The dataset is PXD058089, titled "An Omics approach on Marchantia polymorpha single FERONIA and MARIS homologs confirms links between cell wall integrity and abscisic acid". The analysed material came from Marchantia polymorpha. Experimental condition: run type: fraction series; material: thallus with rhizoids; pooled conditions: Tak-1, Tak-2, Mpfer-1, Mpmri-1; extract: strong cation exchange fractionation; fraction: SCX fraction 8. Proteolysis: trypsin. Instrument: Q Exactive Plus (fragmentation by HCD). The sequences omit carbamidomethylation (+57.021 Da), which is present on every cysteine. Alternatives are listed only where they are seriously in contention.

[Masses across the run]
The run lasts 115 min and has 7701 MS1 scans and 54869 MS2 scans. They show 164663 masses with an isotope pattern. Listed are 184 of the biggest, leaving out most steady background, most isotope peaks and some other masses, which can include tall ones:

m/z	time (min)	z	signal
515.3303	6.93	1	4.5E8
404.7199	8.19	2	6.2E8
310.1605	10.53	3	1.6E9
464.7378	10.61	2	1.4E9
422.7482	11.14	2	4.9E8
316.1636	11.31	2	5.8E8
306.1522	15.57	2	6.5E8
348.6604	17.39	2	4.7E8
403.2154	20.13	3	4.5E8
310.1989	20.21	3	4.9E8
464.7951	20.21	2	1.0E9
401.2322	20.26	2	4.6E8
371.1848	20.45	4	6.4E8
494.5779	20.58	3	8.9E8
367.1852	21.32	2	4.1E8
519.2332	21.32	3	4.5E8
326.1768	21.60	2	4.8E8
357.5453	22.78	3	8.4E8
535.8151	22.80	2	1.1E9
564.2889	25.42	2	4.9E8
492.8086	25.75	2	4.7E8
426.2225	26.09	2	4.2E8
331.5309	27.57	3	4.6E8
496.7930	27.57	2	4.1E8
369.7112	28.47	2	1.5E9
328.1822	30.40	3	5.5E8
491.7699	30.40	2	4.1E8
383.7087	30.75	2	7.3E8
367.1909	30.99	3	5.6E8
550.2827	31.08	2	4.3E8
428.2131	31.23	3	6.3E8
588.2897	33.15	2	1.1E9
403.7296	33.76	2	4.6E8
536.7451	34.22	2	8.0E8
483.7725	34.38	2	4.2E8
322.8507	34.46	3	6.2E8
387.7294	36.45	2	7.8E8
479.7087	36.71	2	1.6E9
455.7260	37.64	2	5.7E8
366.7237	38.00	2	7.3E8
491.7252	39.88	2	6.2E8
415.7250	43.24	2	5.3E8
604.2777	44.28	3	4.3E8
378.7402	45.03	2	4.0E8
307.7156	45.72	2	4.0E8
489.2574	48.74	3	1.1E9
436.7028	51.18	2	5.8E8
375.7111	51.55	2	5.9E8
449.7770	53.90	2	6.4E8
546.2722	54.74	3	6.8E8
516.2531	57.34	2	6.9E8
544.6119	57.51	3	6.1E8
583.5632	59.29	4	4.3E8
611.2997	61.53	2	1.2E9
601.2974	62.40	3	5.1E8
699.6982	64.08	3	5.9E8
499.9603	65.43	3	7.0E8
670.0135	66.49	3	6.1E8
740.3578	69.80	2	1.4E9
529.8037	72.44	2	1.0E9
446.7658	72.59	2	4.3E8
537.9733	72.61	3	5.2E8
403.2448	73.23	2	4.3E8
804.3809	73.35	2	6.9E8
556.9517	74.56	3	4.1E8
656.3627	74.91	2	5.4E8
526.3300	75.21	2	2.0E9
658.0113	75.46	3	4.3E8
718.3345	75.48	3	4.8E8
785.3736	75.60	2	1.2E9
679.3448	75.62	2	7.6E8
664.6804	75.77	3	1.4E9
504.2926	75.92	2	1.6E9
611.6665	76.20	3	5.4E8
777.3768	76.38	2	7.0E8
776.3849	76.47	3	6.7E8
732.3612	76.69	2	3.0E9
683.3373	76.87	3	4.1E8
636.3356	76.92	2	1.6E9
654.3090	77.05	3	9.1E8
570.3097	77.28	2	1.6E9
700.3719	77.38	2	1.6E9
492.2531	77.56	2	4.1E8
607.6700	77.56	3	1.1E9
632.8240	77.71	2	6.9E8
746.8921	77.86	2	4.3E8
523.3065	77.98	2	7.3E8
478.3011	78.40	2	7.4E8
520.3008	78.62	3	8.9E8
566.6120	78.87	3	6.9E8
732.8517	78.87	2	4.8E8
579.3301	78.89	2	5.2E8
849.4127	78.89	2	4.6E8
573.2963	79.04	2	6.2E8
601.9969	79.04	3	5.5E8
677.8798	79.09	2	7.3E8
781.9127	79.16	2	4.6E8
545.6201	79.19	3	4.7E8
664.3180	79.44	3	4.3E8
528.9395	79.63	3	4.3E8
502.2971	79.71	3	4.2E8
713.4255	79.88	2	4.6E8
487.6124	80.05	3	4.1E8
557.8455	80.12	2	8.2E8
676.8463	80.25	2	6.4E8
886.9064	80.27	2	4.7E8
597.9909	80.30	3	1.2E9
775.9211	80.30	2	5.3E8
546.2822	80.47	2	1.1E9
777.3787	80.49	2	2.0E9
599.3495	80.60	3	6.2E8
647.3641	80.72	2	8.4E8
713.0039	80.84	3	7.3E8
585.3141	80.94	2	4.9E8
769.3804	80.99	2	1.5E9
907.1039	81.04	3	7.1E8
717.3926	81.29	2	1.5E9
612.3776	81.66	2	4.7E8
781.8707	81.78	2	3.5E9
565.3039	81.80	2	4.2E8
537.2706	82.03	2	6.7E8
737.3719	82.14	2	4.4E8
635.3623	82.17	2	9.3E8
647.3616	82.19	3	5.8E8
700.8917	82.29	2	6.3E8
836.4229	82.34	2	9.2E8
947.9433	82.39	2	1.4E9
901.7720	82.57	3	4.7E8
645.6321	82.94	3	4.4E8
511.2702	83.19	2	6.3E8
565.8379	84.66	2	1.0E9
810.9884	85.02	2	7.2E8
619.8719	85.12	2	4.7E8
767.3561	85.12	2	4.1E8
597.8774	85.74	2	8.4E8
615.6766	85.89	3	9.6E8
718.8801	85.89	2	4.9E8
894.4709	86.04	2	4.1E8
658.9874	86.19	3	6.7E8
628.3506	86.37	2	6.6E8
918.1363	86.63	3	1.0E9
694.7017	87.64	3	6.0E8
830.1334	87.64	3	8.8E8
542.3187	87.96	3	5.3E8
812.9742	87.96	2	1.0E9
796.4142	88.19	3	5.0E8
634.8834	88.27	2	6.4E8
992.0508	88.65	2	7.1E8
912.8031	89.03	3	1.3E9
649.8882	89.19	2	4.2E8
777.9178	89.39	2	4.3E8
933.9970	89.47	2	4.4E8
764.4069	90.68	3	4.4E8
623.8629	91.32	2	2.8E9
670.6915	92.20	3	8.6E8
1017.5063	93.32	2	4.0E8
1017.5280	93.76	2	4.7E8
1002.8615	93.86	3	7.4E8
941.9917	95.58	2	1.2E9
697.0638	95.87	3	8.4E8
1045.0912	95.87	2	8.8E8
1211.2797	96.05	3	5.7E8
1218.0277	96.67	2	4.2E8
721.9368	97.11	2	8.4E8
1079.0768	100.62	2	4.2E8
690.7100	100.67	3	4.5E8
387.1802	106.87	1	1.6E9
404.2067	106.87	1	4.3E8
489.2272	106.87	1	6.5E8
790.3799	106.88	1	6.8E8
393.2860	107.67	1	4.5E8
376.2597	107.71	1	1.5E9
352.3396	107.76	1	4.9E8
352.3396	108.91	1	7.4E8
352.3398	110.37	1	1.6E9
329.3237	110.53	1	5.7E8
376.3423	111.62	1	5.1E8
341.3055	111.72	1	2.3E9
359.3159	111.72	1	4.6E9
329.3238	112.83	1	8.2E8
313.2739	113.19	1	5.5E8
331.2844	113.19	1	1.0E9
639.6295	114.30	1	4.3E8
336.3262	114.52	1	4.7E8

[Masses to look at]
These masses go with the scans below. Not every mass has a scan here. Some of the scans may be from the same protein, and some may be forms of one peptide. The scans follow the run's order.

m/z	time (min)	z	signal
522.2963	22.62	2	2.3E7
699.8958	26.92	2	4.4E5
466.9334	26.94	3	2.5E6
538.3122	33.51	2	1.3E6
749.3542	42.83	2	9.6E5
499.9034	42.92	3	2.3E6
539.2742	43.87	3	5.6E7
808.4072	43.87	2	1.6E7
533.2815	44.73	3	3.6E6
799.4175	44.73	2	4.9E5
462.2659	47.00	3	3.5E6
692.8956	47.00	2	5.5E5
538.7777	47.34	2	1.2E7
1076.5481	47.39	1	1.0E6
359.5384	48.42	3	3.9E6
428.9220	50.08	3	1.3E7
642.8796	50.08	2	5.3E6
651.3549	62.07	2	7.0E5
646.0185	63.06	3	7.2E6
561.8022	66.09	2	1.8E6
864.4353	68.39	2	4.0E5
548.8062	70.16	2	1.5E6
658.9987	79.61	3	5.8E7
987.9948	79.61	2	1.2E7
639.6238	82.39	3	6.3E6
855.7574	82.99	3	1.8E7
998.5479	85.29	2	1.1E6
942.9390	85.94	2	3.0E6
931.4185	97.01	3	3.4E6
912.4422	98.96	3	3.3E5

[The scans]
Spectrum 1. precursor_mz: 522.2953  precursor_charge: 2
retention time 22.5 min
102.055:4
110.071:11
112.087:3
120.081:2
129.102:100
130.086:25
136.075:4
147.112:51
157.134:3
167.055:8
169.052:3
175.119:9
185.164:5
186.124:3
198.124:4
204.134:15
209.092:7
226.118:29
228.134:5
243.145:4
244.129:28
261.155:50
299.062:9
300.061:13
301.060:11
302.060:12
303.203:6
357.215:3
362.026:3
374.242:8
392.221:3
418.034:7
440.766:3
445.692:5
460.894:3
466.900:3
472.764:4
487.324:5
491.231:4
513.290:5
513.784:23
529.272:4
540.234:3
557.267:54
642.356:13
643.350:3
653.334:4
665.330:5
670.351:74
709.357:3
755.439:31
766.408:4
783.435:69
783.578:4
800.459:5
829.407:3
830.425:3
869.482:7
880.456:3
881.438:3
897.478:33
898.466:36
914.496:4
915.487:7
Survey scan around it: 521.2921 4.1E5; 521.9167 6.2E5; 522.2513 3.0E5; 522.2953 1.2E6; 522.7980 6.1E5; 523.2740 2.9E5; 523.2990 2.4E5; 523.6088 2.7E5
Peaks accounted for:
- immonium E, 102.055
- immonium R-17, 112.087
- y1-18, 129.102
- y1-17, 130.086
- y1, 147.112
- int. LN, 228.134
- y2-18, 243.145
- y2-17, 244.129
- y2, 261.155
- y3-17, 357.215
- y3, 374.242
- b7^2, 392.221
- y4, 487.324
- parent-18^2, 513.290
- parent-17^2, 513.784
- a5, 529.272
- b5, 557.267
- a6, 642.356
- b6, 670.351
- a7, 755.439
- b7-17, 766.408
- b7, 783.435
- a8, 869.482
- b8-17, 880.456
- b8, 897.478
Candidate: RAEAEILNK
Reliability: moderate
Runners-up: none in contention

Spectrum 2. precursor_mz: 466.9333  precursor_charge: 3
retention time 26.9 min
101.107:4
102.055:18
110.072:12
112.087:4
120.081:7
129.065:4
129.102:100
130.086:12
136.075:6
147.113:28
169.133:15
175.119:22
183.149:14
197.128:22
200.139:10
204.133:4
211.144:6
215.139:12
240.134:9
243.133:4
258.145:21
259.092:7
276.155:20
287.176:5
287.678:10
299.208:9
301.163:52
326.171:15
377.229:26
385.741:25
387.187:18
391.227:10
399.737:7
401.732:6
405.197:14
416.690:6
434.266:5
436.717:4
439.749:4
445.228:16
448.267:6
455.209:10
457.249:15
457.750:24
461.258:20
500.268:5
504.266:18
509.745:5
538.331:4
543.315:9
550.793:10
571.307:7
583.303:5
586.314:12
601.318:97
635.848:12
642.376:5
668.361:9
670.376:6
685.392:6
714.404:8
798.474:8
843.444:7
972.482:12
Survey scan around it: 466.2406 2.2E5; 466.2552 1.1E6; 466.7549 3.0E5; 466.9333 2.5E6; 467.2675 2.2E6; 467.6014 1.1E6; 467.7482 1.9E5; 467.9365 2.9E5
Peaks accounted for:
- a1, 101.107
- immonium E, 102.055
- y1-18, 129.102
- y1-17, 130.086
- y1, 147.113
- int. PV-28, 169.133
- int. PV, 197.128
- int. AK, 200.139
- b2-17, 211.144
- int. EL-28, 215.139
- int. EL, 243.133
- y2-18, 258.145
- int. EE, 259.092
- y2, 276.155
- b3, 299.208
- y5^2, 301.163
- int. PVE, 326.171
- y3-18, 387.187
- b7-17^2, 391.227
- b7^2, 399.737
- y3, 405.197
- b8-17^2, 439.749
- b8^2, 448.267
- parent-17^3, 461.258
- int. KEEL, 500.268
- y4, 504.266
- b5-18, 538.331
- y9^2, 550.793
- y5-18, 583.303
- y10^2, 586.314
- y5, 601.318
- y11^2, 635.848
- b6-17, 668.361
- b6, 685.392
- y6, 714.404
- b7, 798.474
- y7, 843.444
- y8, 972.482
Candidate: KVAKEELPVEEK
Reliability: very strong
Runners-up: none in contention

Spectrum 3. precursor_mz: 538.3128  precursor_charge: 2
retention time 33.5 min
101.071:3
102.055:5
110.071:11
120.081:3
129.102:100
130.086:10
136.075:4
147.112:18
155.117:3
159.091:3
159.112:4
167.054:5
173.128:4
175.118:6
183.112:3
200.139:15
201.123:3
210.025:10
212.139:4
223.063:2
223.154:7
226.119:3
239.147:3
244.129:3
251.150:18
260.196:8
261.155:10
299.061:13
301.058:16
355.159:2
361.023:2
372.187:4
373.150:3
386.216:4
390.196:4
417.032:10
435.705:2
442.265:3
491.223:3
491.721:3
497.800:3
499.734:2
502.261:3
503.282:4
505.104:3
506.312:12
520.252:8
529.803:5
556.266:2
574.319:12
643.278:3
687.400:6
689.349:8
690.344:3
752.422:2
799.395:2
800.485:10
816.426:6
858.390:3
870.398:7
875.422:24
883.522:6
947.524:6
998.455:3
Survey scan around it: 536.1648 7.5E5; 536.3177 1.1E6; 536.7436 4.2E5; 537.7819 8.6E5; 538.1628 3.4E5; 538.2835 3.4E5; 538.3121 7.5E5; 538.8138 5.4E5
Peaks accounted for:
- immonium E, 102.055
- y1-18, 129.102
- y1-17, 130.086
- y1, 147.112
- b2-64, 212.139
- y2, 260.196
- y4, 503.282
- parent-64^2, 506.312
- parent-17^2, 529.803
- y5, 574.319
- y6, 687.400
- b7-17, 799.395
- y7, 800.485
- b7, 816.426
- y8-64, 883.522
- y8, 947.524
Candidate: KM(ox)LLANEIK
Reliability: very strong
Runners-up: none in contention
Likely interfering peptide: AKWDAIENK (2+), giving b2 200.139, y2 261.155, b3 386.216, y3 390.196, y6 689.349, y7 875.422

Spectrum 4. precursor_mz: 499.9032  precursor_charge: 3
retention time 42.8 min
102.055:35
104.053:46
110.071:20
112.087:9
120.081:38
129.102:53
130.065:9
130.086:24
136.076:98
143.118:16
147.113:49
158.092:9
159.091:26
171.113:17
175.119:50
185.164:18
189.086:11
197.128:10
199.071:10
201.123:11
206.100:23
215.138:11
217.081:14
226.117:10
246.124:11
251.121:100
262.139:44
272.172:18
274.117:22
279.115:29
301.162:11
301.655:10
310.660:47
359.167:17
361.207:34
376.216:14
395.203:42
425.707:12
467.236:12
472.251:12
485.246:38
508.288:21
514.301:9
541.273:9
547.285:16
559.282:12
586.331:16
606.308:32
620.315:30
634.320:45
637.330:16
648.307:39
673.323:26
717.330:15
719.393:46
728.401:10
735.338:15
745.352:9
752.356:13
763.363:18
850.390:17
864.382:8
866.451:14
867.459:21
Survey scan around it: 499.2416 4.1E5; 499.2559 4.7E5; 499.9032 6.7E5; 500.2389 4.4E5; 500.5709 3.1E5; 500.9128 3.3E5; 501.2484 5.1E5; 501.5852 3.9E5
Peaks accounted for:
- immonium E, 102.055
- immonium R-17, 112.087
- y1-18, 129.102
- y1-17, 130.086
- immonium Y, 136.076
- y1, 147.113
- immonium W, 159.091
- y2, 262.139
- b3, 301.162
- b7-18^2, 359.167
- y3, 361.207
- b5-18, 467.236
- b5, 485.246
- y4, 547.285
- a6, 620.315
- y5, 634.320
- b6, 648.307
- b7-18, 717.330
- b7, 735.338
- y6-18, 745.352
- y6, 763.363
- y7, 850.390
- b8, 864.382
Candidate: SGRPSYSESWVDK
Reliability: very strong
Runners-up: none in contention

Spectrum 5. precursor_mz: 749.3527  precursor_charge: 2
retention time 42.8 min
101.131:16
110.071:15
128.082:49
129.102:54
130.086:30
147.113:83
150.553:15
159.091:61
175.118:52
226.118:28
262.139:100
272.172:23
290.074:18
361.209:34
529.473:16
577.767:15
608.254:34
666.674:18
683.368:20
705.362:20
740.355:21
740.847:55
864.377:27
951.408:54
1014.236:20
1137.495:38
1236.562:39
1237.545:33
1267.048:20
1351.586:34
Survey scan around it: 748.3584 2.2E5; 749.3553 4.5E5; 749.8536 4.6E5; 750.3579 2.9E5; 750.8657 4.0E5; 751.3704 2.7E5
The same neutral mass as scan 4, at another charge and at about the same time. Shared peaks include that scan's b8, y1, y2 and y3.
Peaks accounted for:
- y1-18, 129.102
- y1-17, 130.086
- y1, 147.113
- immonium W, 159.091
- y2, 262.139
- y3, 361.209
- parent-18^2, 740.355
- parent-17^2, 740.847
- b8, 864.377
- b9, 951.408
- b10, 1137.495
- b11, 1236.562
- b12, 1351.586
Candidate: SGRPSYSESWVDK
Reliability: strong
Runners-up: none in contention

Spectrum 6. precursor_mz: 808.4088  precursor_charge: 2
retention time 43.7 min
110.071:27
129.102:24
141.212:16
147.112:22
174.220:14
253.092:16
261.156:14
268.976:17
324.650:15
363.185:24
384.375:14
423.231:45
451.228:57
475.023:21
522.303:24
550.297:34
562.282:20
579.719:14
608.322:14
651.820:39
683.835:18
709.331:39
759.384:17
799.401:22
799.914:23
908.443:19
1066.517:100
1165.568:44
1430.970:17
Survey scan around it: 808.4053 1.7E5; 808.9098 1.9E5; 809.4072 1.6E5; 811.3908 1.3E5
Peaks accounted for:
- immonium H, 110.071
- y1-18, 129.102
- y1, 147.112
- int. DH, 253.092
- y3, 363.185
- a4, 423.231
- b4, 451.228
- a5, 522.303
- b5, 550.297
- y5, 562.282
- y12^2, 651.820
- y13^2, 709.331
- parent-18^2, 799.401
- y8, 908.443
- y10, 1066.517
- y11, 1165.568
Candidate: VVDHVGTFAQQATDK
Reliability: very strong
Runners-up: none in contention

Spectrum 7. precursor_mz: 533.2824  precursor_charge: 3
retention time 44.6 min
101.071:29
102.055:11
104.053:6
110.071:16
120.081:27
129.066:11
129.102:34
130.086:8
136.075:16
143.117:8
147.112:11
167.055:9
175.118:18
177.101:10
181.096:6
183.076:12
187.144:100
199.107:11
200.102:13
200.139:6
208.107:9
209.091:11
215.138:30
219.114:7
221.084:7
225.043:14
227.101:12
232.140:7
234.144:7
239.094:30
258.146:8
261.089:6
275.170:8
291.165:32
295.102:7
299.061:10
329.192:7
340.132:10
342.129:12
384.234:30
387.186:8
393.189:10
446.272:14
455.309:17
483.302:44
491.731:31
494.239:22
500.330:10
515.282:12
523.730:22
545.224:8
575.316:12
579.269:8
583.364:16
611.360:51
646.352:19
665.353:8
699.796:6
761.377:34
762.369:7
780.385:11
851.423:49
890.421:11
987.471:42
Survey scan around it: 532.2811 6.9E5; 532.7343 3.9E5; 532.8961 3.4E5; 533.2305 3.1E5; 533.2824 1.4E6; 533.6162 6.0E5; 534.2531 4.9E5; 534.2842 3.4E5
Peaks accounted for:
- immonium Q, 101.071
- immonium E, 102.055
- b2-17^2, 120.081
- y1, 175.118
- y2, 232.140
- int. PED, 342.129
- b4, 384.234
- y4, 446.272
- a5, 455.309
- b5, 483.302
- y9^2, 494.239
- y5, 575.316
- a6, 583.364
- b6, 611.360
- y6, 646.352
- y7, 761.377
- y8, 890.421
- y9, 987.471
Candidate: RVGAVQPEDAETLGR
Reliability: very strong
Runners-up: none in contention

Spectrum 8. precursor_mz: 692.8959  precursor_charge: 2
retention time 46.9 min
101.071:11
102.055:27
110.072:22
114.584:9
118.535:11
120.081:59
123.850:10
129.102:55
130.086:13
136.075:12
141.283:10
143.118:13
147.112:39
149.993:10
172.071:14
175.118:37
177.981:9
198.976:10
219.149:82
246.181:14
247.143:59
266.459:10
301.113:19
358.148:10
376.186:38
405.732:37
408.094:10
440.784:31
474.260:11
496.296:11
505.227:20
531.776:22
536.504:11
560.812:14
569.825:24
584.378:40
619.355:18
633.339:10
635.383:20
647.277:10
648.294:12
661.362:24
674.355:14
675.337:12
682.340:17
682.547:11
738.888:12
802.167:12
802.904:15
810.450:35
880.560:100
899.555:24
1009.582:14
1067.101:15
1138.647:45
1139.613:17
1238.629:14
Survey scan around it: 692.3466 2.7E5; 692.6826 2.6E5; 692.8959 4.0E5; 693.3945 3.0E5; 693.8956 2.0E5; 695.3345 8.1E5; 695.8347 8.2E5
Peaks accounted for:
- immonium Q, 101.071
- immonium E, 102.055
- immonium F, 120.081
- y1-18, 129.102
- y1-17, 130.086
- y1, 147.112
- a2, 219.149
- y2, 246.181
- b2, 247.143
- b3, 376.186
- y8^2, 440.784
- y9-18^2, 496.296
- b4, 505.227
- y10^2, 569.825
- y5, 584.378
- y11^2, 619.355
- int. PAKPQI, 635.383
- y8, 880.560
- y10, 1138.647
- b10, 1139.613
Candidate: FVEEPAKPQIVK
Reliability: very strong
Runners-up: none in contention

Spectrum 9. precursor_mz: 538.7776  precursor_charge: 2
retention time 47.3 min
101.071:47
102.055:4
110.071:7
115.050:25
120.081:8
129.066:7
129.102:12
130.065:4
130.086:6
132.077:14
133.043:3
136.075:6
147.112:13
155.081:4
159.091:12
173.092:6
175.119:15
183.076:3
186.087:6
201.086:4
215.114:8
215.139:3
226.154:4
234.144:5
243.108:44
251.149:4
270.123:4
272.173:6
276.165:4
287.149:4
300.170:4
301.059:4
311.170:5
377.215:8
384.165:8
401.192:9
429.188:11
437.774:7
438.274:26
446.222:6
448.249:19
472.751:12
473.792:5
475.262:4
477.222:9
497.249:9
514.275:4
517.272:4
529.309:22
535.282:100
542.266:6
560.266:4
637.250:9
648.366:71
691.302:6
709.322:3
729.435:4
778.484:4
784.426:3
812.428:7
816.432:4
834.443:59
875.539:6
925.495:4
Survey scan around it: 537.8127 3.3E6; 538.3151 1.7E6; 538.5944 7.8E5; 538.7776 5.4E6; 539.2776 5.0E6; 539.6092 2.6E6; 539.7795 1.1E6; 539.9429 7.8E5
Peaks accounted for:
- immonium Q, 101.071
- b2, 115.050
- int. AT-18, 155.081
- immonium W, 159.091
- int. AT, 173.092
- y1, 175.119
- int. GQ, 186.087
- a3, 215.114
- b3, 243.108
- int. WL-28, 272.173
- y2, 276.165
- int. WL, 300.170
- y3, 377.215
- a4, 401.192
- b4, 429.188
- y4, 448.249
- y8-18^2, 472.751
- a5, 514.275
- y5-18, 517.272
- y5, 535.282
- b5, 542.266
- y6, 648.366
- y7-18, 816.432
- y7, 834.443
Candidate: GGQWLSATTR
Reliability: very strong
Runners-up: none in contention

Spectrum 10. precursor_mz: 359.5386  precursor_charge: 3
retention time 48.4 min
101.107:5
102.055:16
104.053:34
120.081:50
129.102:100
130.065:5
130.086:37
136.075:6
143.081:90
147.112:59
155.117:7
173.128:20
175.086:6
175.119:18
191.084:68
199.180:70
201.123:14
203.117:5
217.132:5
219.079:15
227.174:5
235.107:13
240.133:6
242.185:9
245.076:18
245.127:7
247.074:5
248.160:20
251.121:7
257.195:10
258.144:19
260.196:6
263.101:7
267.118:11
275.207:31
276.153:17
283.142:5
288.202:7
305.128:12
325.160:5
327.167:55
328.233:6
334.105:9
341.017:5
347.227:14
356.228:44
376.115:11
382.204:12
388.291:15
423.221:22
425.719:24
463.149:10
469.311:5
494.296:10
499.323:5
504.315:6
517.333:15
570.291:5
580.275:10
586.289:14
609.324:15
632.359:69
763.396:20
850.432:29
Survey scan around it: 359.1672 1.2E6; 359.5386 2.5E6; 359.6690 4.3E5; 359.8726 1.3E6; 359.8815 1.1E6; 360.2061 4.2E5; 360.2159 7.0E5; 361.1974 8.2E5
Peaks accounted for:
- immonium K, 101.107
- immonium E, 102.055
- immonium M, 104.053
- y1-18, 129.102
- y1-17, 130.086
- y1, 147.112
- a2, 199.180
- b2, 227.174
- y2-18, 257.195
- y2, 275.207
- int. SMD, 334.105
- int. MDE, 376.115
- y6^2, 382.204
- y3, 388.291
- y7^2, 425.719
- int. SMDE, 463.149
- y4-18, 499.323
- y4, 517.333
- y5, 632.359
- y6, 763.396
- y7, 850.432
Candidate: LISMDEIKK
Reliability: very strong
Runners-up: none in contention

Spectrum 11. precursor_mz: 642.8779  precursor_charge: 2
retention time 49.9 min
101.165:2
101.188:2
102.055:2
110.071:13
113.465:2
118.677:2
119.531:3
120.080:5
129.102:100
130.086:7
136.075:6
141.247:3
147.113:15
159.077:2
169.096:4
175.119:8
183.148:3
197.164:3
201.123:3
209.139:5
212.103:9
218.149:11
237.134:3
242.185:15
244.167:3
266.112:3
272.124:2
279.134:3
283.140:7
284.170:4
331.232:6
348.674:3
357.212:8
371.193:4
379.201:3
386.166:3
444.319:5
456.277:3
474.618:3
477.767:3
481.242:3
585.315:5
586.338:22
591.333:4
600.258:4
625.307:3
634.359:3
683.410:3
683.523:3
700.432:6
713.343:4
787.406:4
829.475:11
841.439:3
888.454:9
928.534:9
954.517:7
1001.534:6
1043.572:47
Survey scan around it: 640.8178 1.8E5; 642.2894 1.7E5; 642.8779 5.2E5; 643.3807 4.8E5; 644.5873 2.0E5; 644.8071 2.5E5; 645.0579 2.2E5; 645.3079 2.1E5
Peaks accounted for:
- immonium E, 102.055
- y1-18, 129.102
- y1-17, 130.086
- y1, 147.113
- y2-17, 201.123
- y2, 218.149
- b2, 242.185
- y3, 331.232
- b3, 357.212
- int. EQQ, 386.166
- y4, 444.319
- b4, 456.277
- b8^2, 477.767
- b5, 585.315
- y10^2, 586.338
- parent-17^2, 634.359
- y6-17, 683.410
- y6, 700.432
- y7, 829.475
- b7, 841.439
- y8, 928.534
- b8, 954.517
- y9, 1043.572
Candidate: LKDVEQQILAK
Reliability: very strong
Runners-up: none in contention
Likely interfering peptide: NPALTVEQFHK (2+), giving b2 212.103, b3 283.140, y2 284.170, y6 787.406, y7 888.454, y8 1001.534

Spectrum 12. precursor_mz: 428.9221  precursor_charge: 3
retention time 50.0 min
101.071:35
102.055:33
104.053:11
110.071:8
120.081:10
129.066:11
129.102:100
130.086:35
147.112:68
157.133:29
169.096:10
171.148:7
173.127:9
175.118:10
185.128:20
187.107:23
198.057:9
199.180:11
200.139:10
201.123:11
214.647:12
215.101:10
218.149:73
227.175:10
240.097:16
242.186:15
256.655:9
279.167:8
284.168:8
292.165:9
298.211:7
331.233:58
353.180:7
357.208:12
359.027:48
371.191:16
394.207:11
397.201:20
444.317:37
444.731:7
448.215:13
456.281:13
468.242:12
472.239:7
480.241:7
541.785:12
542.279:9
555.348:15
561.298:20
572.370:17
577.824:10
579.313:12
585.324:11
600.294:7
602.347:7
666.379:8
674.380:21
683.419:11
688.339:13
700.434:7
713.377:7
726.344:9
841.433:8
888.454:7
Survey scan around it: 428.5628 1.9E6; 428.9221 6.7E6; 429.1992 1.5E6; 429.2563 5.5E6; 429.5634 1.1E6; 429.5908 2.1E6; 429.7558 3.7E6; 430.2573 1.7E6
The same neutral mass as scan 11, in a different charge state and at about the same time. Recurring here: scan 11's b4, b5, b7, y1, y2, y3, y4 and y6.
Peaks accounted for:
- immonium Q, 101.071
- immonium E, 102.055
- y1-18, 129.102
- y1-17, 130.086
- y1, 147.112
- y2-18, 200.139
- y2-17, 201.123
- y2, 218.149
- b2, 242.186
- int. ILA, 298.211
- y3, 331.233
- b3, 357.208
- y4, 444.317
- b4, 456.281
- int. KDVE, 472.239
- y5-17, 555.348
- y5, 572.370
- y10-17^2, 577.824
- b5, 585.324
- y6, 700.434
- b6, 713.377
- b7, 841.433
Candidate: LKDVEQQILAK
Reliability: very strong
Runners-up: none in contention

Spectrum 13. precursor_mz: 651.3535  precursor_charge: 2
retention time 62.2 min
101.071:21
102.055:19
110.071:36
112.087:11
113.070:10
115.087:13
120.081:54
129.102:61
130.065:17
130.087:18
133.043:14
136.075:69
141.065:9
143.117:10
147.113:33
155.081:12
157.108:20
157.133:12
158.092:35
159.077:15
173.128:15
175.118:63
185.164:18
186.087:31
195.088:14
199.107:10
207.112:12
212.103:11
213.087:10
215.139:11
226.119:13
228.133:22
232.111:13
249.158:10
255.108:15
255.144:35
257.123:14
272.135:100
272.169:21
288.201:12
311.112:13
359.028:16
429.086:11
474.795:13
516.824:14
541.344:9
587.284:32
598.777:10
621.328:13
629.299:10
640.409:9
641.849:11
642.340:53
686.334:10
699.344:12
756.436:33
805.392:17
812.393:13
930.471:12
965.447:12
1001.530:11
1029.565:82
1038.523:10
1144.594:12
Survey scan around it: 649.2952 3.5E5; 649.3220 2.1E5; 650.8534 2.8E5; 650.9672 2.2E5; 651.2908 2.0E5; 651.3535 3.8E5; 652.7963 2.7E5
Peaks accounted for:
- immonium E, 102.055
- immonium R-17, 112.087
- immonium Y, 136.075
- y1-18, 157.108
- y1-17, 158.092
- y1, 175.118
- b2-17, 255.108
- y2-17, 255.144
- b2, 272.135
- y2, 272.169
- y5, 541.344
- y6, 640.409
- parent-18^2, 641.849
- parent-17^2, 642.340
- b8, 930.471
- y9, 1029.565
- y10, 1144.594
Candidate: RDPYEVLGVPR via the M+1 peak
Reliability: very strong
Runners-up: none in contention

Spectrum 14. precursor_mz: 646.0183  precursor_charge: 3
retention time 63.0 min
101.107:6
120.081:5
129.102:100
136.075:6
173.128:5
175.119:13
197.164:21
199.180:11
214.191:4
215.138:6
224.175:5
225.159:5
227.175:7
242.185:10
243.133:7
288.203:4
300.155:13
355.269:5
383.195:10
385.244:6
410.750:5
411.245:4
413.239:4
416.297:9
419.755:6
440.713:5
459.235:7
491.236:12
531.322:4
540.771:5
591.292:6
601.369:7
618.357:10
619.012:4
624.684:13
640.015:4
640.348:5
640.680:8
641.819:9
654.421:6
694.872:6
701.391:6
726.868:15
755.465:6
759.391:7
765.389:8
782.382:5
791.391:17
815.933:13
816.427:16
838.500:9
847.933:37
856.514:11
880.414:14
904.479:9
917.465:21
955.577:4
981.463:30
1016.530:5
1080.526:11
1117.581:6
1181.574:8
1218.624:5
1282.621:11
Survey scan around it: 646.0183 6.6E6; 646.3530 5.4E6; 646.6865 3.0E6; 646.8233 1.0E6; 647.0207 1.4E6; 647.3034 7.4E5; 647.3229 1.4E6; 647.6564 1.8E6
Peaks accounted for: none made
Candidate: no confident match

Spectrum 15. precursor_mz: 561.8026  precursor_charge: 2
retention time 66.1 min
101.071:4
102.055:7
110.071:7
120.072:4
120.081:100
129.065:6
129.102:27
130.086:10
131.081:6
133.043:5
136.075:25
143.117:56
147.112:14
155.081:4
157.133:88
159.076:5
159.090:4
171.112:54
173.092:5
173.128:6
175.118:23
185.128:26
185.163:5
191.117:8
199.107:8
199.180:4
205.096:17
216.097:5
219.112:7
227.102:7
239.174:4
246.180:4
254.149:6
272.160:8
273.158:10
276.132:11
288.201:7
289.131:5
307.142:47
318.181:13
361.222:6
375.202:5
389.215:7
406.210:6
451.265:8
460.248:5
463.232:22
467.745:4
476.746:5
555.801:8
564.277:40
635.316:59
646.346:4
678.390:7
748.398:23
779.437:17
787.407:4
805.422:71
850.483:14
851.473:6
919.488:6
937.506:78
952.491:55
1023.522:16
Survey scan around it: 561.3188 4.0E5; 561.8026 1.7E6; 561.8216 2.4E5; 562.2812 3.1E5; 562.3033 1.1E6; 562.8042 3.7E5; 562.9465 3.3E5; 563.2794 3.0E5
Peaks accounted for:
- immonium F, 120.081
- y1-18, 129.102
- y1-17, 130.086
- int. TG-28, 131.081
- immonium C(cam), 133.043
- a2, 143.117
- y1, 147.112
- int. AT-18, 155.081
- int. TG, 159.076
- b2, 171.112
- int. AT, 173.092
- int. AF-28, 191.117
- int. FG, 205.096
- int. AF, 219.112
- int. AFG, 276.132
- y2-18, 289.131
- y2, 307.142
- b3, 318.181
- b4, 375.202
- int. AFGL, 389.215
- y3, 406.210
- y4, 463.232
- y9-18^2, 467.745
- y9^2, 476.746
- y5, 564.277
- y6, 635.316
- y7, 748.398
- y8-18, 787.407
- y8, 805.422
- y9, 952.491
- y10, 1023.522
Candidate: VAFGLATGVCK
Reliability: very strong
Runners-up: none in contention
Likely interfering peptide: AISATNLYLR (2+), giving y1 175.118, b2 185.128, b3 272.160, y2 288.201, y3 451.265, y5 678.390, y6 779.437, y8 937.506

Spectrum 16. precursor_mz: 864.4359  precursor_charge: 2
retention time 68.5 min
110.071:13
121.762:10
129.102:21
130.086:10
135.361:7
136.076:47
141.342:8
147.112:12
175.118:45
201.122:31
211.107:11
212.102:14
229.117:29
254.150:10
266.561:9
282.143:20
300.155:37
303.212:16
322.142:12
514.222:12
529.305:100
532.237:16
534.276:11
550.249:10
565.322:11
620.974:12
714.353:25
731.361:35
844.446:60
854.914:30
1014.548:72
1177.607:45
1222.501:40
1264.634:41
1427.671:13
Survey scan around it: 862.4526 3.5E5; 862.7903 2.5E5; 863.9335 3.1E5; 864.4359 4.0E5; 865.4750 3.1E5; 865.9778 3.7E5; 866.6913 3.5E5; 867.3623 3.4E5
Peaks accounted for:
- immonium Y, 136.076
- y1, 175.118
- a2, 201.122
- b2-18, 211.107
- b2, 229.117
- b3-18, 282.143
- b3, 300.155
- y2, 303.212
- y4, 529.305
- b5-18, 532.237
- b5, 550.249
- y12^2, 714.353
- y6, 731.361
- y7, 844.446
- parent-18^2, 854.914
- y9, 1014.548
- y10, 1177.607
- y11, 1264.634
Candidate: EVAYSYGILSDPEKR via the M+1 peak
Reliability: very strong
Runners-up: none in contention

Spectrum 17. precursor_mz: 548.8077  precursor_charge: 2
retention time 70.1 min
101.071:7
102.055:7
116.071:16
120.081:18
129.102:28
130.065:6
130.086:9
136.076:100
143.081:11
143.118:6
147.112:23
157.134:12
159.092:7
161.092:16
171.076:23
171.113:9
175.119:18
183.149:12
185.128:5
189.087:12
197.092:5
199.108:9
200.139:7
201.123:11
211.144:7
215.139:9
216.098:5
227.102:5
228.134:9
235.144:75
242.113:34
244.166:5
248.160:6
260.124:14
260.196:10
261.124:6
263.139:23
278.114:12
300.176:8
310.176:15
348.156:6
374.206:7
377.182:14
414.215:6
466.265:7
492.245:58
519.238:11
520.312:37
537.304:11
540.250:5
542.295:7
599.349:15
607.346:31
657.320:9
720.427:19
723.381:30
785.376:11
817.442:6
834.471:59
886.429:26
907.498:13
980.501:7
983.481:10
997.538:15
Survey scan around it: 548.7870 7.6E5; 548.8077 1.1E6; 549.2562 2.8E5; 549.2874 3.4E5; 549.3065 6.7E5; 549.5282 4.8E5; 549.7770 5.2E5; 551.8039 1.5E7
Peaks accounted for:
- y1-18, 129.102
- y1-17, 130.086
- immonium Y, 136.076
- y1, 147.112
- int. NI-28, 200.139
- int. IS, 201.123
- int. NI, 228.134
- a2, 235.144
- y2, 260.196
- int. PY, 261.124
- b2, 263.139
- int. YN, 278.114
- int. SPY, 348.156
- int. PYL, 374.206
- b3, 377.182
- y4, 520.312
- y5, 607.346
- b6-17, 657.320
- y6, 720.427
- y7-17, 817.442
- y7, 834.471
- y8-17, 980.501
- y8, 997.538
Candidate: VYNISPYLK
Reliability: very strong
Runners-up: none in contention
Likely interfering peptide: STAIWAGVYK (2+), giving b2 189.087, b3 260.124, y2 310.176, y4 466.265, y5 537.304, y6 723.381, y8 907.498

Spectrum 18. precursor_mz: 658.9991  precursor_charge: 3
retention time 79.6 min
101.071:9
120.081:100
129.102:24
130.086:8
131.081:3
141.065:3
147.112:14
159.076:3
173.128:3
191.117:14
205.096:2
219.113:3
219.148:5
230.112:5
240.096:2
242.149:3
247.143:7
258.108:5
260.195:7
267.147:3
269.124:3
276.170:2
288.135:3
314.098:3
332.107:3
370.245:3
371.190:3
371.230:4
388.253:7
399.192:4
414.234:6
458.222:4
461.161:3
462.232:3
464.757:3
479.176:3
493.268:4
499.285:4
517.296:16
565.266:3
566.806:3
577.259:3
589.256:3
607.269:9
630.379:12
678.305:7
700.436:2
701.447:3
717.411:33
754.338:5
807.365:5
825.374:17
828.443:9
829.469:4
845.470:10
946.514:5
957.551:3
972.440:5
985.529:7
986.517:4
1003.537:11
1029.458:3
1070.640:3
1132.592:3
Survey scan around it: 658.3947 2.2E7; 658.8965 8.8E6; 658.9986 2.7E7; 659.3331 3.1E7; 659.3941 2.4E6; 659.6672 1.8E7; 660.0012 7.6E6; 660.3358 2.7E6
Peaks accounted for:
- immonium Q, 101.071
- immonium F, 120.081
- y1-18, 129.102
- y1-17, 130.086
- int. GT-28, 131.081
- int. GT-18, 141.065
- y1, 147.112
- int. GT, 159.076
- a2, 191.117
- int. FG, 205.096
- b2, 219.113
- int. TQ, 230.112
- int. EQ-18, 240.096
- int. QI, 242.149
- int. EQ, 258.108
- y2, 260.195
- int. FK, 276.170
- int. DDT-18, 314.098
- int. DDT, 332.107
- y3-18, 370.245
- int. IEQ, 371.190
- y3-17, 371.230
- y3, 388.253
- y7-18^2, 414.234
- int. QSIE, 458.222
- b4, 462.232
- y8-18^2, 464.757
- int. DDTF, 479.176
- y9-18^2, 493.268
- y4-18, 499.285
- y4, 517.296
- y10-18^2, 566.806
- b5, 577.259
- y5, 630.379
- b6, 678.305
- y6, 717.411
- b7-18, 807.365
- b7, 825.374
- y7-17, 828.443
- y7, 845.470
- y8, 946.514
- b8, 972.440
- y9-18, 985.529
- y9-17, 986.517
- y9, 1003.537
- b9, 1029.458
- y10-18, 1132.592
Candidate: AFKDDTFFGTQSIEQIK
Reliability: very strong
Runners-up: none in contention

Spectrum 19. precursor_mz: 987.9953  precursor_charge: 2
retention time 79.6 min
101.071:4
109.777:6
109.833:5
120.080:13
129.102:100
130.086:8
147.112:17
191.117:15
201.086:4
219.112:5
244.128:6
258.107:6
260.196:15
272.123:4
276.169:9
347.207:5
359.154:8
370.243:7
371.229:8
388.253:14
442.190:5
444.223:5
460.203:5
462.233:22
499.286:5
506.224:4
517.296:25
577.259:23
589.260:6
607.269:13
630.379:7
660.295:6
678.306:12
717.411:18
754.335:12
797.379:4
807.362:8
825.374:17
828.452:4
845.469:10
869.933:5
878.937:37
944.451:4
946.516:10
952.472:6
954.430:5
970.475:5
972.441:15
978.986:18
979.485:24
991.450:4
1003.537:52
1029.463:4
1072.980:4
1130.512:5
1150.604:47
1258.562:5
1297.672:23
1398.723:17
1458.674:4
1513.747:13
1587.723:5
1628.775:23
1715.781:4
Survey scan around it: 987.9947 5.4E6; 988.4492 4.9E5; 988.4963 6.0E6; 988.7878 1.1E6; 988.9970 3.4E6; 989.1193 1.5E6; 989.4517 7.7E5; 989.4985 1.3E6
Same neutral mass as scan 18, in a different charge state and at about the same time. Shared peaks include that scan's y2, y3, y4, y5, y6, y7, y8 and y9.
Peaks accounted for:
- immonium Q, 101.071
- immonium F, 120.080
- y1-18, 129.102
- y1-17, 130.086
- y1, 147.112
- a2, 191.117
- b2, 219.112
- int. KD, 244.128
- int. EQ, 258.107
- y2, 260.196
- int. FK, 276.169
- b3, 347.207
- int. KDD, 359.154
- y3-18, 370.243
- y3-17, 371.229
- y3, 388.253
- b4-18, 444.223
- int. KDDT, 460.203
- b4, 462.233
- y4-18, 499.286
- int. FKDD, 506.224
- y4, 517.296
- b5, 577.259
- y5, 630.379
- b6-18, 660.295
- b6, 678.306
- y6, 717.411
- a7, 797.379
- b7-18, 807.362
- b7, 825.374
- y7, 845.469
- y15-18^2, 869.933
- y15^2, 878.937
- a8, 944.451
- y8, 946.516
- y16^2, 952.472
- b8-18, 954.430
- b8, 972.441
- parent-18^2, 978.986
- parent-17^2, 979.485
- y9, 1003.537
- b9, 1029.463
- b10, 1130.512
- y10, 1150.604
- b11, 1258.562
- y11, 1297.672
- y12, 1398.723
- b13, 1458.674
- y13, 1513.747
- b14, 1587.723
- y14, 1628.775
- b15, 1715.781
Candidate: AFKDDTFFGTQSIEQIK
Reliability: very strong
Runners-up: none in contention

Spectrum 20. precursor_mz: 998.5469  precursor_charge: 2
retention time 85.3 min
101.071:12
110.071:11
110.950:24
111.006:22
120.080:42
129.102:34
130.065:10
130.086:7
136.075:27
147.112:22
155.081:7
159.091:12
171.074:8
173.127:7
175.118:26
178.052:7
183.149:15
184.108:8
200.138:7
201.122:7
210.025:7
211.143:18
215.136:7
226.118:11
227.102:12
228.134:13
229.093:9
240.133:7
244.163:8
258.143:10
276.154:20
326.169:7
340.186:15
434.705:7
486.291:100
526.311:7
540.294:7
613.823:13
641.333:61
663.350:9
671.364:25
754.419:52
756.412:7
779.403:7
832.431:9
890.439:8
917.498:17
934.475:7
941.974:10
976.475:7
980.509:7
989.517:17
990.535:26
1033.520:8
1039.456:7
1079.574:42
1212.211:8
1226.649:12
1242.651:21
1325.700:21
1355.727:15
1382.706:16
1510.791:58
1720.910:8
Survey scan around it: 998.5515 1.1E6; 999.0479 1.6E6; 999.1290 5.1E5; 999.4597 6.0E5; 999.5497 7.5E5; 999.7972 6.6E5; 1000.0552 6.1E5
Peaks accounted for:
- immonium Q, 101.071
- immonium F, 120.080
- y1-18, 129.102
- y1-17, 130.086
- y1, 147.112
- int. IP-28, 183.149
- int. IP, 211.143
- int. QP, 226.118
- y2-18, 258.143
- y2, 276.154
- int. DIP, 326.169
- int. PLE, 340.186
- y4, 486.291
- b5, 526.311
- b10^2, 540.294
- b11^2, 613.823
- b6, 641.333
- b12^2, 663.350
- y6, 671.364
- b7, 754.419
- y8, 917.498
- parent-18^2, 989.517
- b10, 1079.574
- b11, 1226.649
- y11, 1242.651
- b12, 1325.700
- y12, 1355.727
- b14, 1510.791
- b16, 1720.910
Candidate: RVNGVDIPLDFVGQPLEK
Reliability: very strong
Runners-up: none in contention

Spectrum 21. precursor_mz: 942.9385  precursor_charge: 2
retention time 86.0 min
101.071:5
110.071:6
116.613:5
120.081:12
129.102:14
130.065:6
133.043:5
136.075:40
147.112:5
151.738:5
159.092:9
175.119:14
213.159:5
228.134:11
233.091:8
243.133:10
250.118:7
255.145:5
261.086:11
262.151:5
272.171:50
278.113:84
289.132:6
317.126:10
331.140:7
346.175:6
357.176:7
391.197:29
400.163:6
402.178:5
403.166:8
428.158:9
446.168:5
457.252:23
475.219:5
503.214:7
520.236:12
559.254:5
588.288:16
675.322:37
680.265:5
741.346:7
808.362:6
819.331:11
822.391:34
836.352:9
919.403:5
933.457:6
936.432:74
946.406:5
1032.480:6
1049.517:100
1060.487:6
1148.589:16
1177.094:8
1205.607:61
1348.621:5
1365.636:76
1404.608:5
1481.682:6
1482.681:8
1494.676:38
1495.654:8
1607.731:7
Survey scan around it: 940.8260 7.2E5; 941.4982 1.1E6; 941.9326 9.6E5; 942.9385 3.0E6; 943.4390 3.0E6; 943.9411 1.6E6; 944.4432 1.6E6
Peaks accounted for:
- immonium Q, 101.071
- immonium F, 120.081
- immonium C(cam), 133.043
- immonium Y, 136.075
- y1, 175.119
- int. VL, 213.159
- int. NL, 228.134
- int. LE, 243.133
- a2, 250.118
- y2-17, 255.145
- b2-17, 261.086
- y2, 272.171
- b2, 278.113
- int. CGV, 317.126
- int. NLE, 357.176
- b3, 391.197
- int. LEC, 403.166
- int. ECGV, 446.168
- y4, 457.252
- b4-17, 503.214
- b4, 520.236
- y5, 588.288
- y6, 675.322
- b5, 680.265
- a7, 808.362
- b7-17, 819.331
- y7, 822.391
- b7, 836.352
- y8-17, 919.403
- y8, 936.432
- y9, 1049.517
- y10, 1148.589
- y11, 1205.607
- y12-17, 1348.621
- y12, 1365.636
- y13, 1494.676
Candidate: YNLECGVLNFSMGQPR
Reliability: very strong
Runners-up: none in contention

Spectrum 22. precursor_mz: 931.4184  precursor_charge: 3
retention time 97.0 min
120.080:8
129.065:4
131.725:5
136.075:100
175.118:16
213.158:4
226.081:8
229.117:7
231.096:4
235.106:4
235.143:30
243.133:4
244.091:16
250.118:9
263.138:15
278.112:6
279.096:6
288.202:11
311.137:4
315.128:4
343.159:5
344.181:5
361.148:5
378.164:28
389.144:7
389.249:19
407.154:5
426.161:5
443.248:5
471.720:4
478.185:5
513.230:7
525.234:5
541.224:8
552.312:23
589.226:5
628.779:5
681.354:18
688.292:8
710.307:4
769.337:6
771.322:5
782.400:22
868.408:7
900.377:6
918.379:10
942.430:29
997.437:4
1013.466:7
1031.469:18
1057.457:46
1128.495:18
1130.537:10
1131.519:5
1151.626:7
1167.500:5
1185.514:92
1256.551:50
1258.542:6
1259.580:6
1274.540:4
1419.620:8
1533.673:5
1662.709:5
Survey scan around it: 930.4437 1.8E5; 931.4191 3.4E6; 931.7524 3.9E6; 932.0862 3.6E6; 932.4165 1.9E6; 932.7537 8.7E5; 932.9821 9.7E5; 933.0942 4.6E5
Peaks accounted for:
- immonium F, 120.080
- int. AG, 129.065
- immonium Y, 136.075
- y1, 175.118
- int. LV, 213.158
- int. EN-18, 226.081
- int. VE, 229.117
- int. TE, 231.096
- int. YA, 235.106
- a2, 235.143
- int. EL, 243.133
- int. EN, 244.091
- int. NY-28, 250.118
- b2, 263.138
- int. NY, 278.112
- int. YD, 279.096
- y2, 288.202
- int. YF, 311.137
- int. AGAD, 315.128
- int. VEN, 343.159
- int. TEL, 344.181
- b3, 378.164
- int. ENY-18, 389.144
- y3, 389.249
- int. ENY, 407.154
- int. DYF, 426.161
- int. TELV, 443.248
- y7^2, 471.720
- a4, 513.230
- b4, 541.224
- y4, 552.312
- int. YDYF, 589.226
- y11^2, 628.779
- y5, 681.354
- b5, 688.292
- y12^2, 710.307
- y6, 782.400
- b7-18, 900.377
- b7, 918.379
- y7, 942.430
- b8-18, 1013.466
- b8, 1031.469
- y8, 1057.457
- y9, 1128.495
- b9, 1130.537
- y10-18, 1167.500
- y10, 1185.514
- y11, 1256.551
- b10, 1259.580
- y12, 1419.620
- y14, 1662.709
Candidate: VYDYFTELVENYAGADCTEYTLR
Reliability: very strong
Runners-up: none in contention

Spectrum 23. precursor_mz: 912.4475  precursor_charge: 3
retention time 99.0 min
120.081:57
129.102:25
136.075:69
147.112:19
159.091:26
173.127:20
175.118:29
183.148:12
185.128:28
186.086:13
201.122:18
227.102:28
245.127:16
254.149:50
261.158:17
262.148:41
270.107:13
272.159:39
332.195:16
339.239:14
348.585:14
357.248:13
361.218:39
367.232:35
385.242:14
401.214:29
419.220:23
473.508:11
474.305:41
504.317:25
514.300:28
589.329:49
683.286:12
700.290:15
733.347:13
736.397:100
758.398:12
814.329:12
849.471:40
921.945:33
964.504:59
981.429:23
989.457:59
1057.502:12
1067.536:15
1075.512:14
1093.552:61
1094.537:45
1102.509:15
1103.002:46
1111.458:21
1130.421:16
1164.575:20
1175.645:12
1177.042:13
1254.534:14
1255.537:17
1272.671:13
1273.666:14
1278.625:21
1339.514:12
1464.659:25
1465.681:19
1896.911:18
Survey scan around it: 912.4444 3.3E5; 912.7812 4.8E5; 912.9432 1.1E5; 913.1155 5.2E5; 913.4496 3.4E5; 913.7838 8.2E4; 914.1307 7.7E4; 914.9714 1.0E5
Peaks accounted for:
- immonium F, 120.081
- int. SI-28, 173.127
- y1, 175.118
- b2, 185.128
- int. NA, 186.086
- int. SI, 201.122
- int. PE, 227.102
- y2-17, 245.127
- b3-18, 254.149
- int. IF, 261.158
- y2, 262.148
- int. PDG, 270.107
- b3, 272.159
- a4, 357.248
- y3, 361.218
- b4-18, 367.232
- b4, 385.242
- y4, 474.305
- b5-18, 514.300
- y5, 589.329
- y6, 736.397
- b7, 758.398
- y7, 849.471
- y8, 964.504
- y18^2, 989.457
- y9, 1093.552
- y20^2, 1102.509
- y10, 1164.575
- y11, 1278.625
Candidate: LASIFPEPDGPFGENAEDIFDIVSR
Reliability: very strong
Runners-up: none in contention

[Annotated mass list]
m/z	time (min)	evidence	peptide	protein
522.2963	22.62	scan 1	RAEAEILNK (uncertain)	NAD(P)-binding domain-containing protein (A0A176WHX4), if the peptide is right
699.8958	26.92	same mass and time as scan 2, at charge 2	KVAKEELPVEEK	Uncharacterized protein (A0A176WCS6)
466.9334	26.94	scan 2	KVAKEELPVEEK	Uncharacterized protein (A0A176WCS6)
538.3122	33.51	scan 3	KM(ox)LLANEIK	NAD(P)H-quinone oxidoreductase subunit M, chloroplastic (A0A176VSD7)
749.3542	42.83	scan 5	SGRPSYSESWVDK	NAD(P)-binding domain-containing protein (A0A176WHX4)
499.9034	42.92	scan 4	SGRPSYSESWVDK	NAD(P)-binding domain-containing protein (A0A176WHX4)
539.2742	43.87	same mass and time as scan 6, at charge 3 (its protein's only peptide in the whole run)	VVDHVGTFAQQATDK	Uncharacterized protein (A0A176WA71) (rests on one peptide)
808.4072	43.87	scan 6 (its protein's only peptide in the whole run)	VVDHVGTFAQQATDK	Uncharacterized protein (A0A176WA71) (rests on one peptide)
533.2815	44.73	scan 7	RVGAVQPEDAETLGR	MMS19 nucleotide excision repair protein (A0A176VWC6)
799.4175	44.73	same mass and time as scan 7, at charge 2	RVGAVQPEDAETLGR	MMS19 nucleotide excision repair protein (A0A176VWC6)
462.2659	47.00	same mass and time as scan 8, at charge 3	FVEEPAKPQIVK	Uncharacterized protein (A0A176WCS6)
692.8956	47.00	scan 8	FVEEPAKPQIVK	Uncharacterized protein (A0A176WCS6)
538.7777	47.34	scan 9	GGQWLSATTR	NAD(P)H-quinone oxidoreductase subunit M, chloroplastic (A0A176VSD7)
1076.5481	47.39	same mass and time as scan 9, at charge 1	GGQWLSATTR	NAD(P)H-quinone oxidoreductase subunit M, chloroplastic (A0A176VSD7)
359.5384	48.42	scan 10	LISMDEIKK	Cytochrome b5 heme-binding domain-containing protein (A0A176WNW7)
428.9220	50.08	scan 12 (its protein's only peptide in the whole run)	LKDVEQQILAK	J domain-containing protein (A0A176W3W5) (rests on one peptide)
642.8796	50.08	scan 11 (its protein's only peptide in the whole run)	LKDVEQQILAK	J domain-containing protein (A0A176W3W5) (rests on one peptide)
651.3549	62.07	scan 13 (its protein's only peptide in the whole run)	RDPYEVLGVPR via the M+1 peak	J domain-containing protein (A0A176W3W5) (rests on one peptide)
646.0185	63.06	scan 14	unknown	-
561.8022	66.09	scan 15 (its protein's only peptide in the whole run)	VAFGLATGVCK	Uncharacterized protein (A0A176WUA7) (rests on one peptide)
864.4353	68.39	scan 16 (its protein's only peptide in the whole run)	EVAYSYGILSDPEKR via the M+1 peak	J domain-containing protein (A0A176W3W5) (rests on one peptide)
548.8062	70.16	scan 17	VYNISPYLK	Cytochrome b5 heme-binding domain-containing protein (A0A176WNW7)
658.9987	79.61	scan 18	AFKDDTFFGTQSIEQIK	NAD(P)-binding domain-containing protein (A0A176WHX4)
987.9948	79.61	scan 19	AFKDDTFFGTQSIEQIK	NAD(P)-binding domain-containing protein (A0A176WHX4)
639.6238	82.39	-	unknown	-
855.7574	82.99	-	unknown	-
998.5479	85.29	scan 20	RVNGVDIPLDFVGQPLEK	NAD(P)-binding domain-containing protein (A0A176WHX4)
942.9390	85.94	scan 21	YNLECGVLNFSMGQPR	NAD(P)H-quinone oxidoreductase subunit M, chloroplastic (A0A176VSD7)
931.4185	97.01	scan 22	VYDYFTELVENYAGADCTEYTLR	NAD(P)H-quinone oxidoreductase subunit M, chloroplastic (A0A176VSD7)
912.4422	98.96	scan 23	LASIFPEPDGPFGENAEDIFDIVSR	MMS19 nucleotide excision repair protein (A0A176VWC6)

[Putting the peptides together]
- Scans 2 and 8: 2 peptides of Uncharacterized protein (AXG93_2018s1470, A0A176WCS6). These scans cover residues 473-484 and 526-537 of its 558 residues.
- Scans 3, 9, 21 and 22: 4 peptides of NAD(P)H-quinone oxidoreductase subunit M, chloroplastic (AXG93_4776s1130, A0A176VSD7). These scans cover residues 118-127, 171-193 and 205-229 of its 243 residues.
- Scans 4, 5, 18, 19 and 20: 3 peptides of NAD(P)-binding domain-containing protein (AXG93_3242s1160, A0A176WHX4). These scans cover residues 119-131, 241-258 and 296-312 of its 321 residues. Scan 1 may belong here too.
- Scans 7 and 23: 2 peptides of MMS19 nucleotide excision repair protein (AXG93_1603s1030, A0A176VWC6). These scans cover residues 132-146 and 214-238 of its 1198 residues.
- Scans 10 and 17: 2 peptides of Cytochrome b5 heme-binding domain-containing protein (AXG93_3005s1180, A0A176WNW7). These scans cover residues 297-305 and 320-328 of its 366 residues.
- Scans 11, 12, 13 and 16: 3 peptides of J domain-containing protein (AXG93_4360s1070, A0A176W3W5). These scans cover residues 19-29, 64-78 and 297-307 of its 420 residues.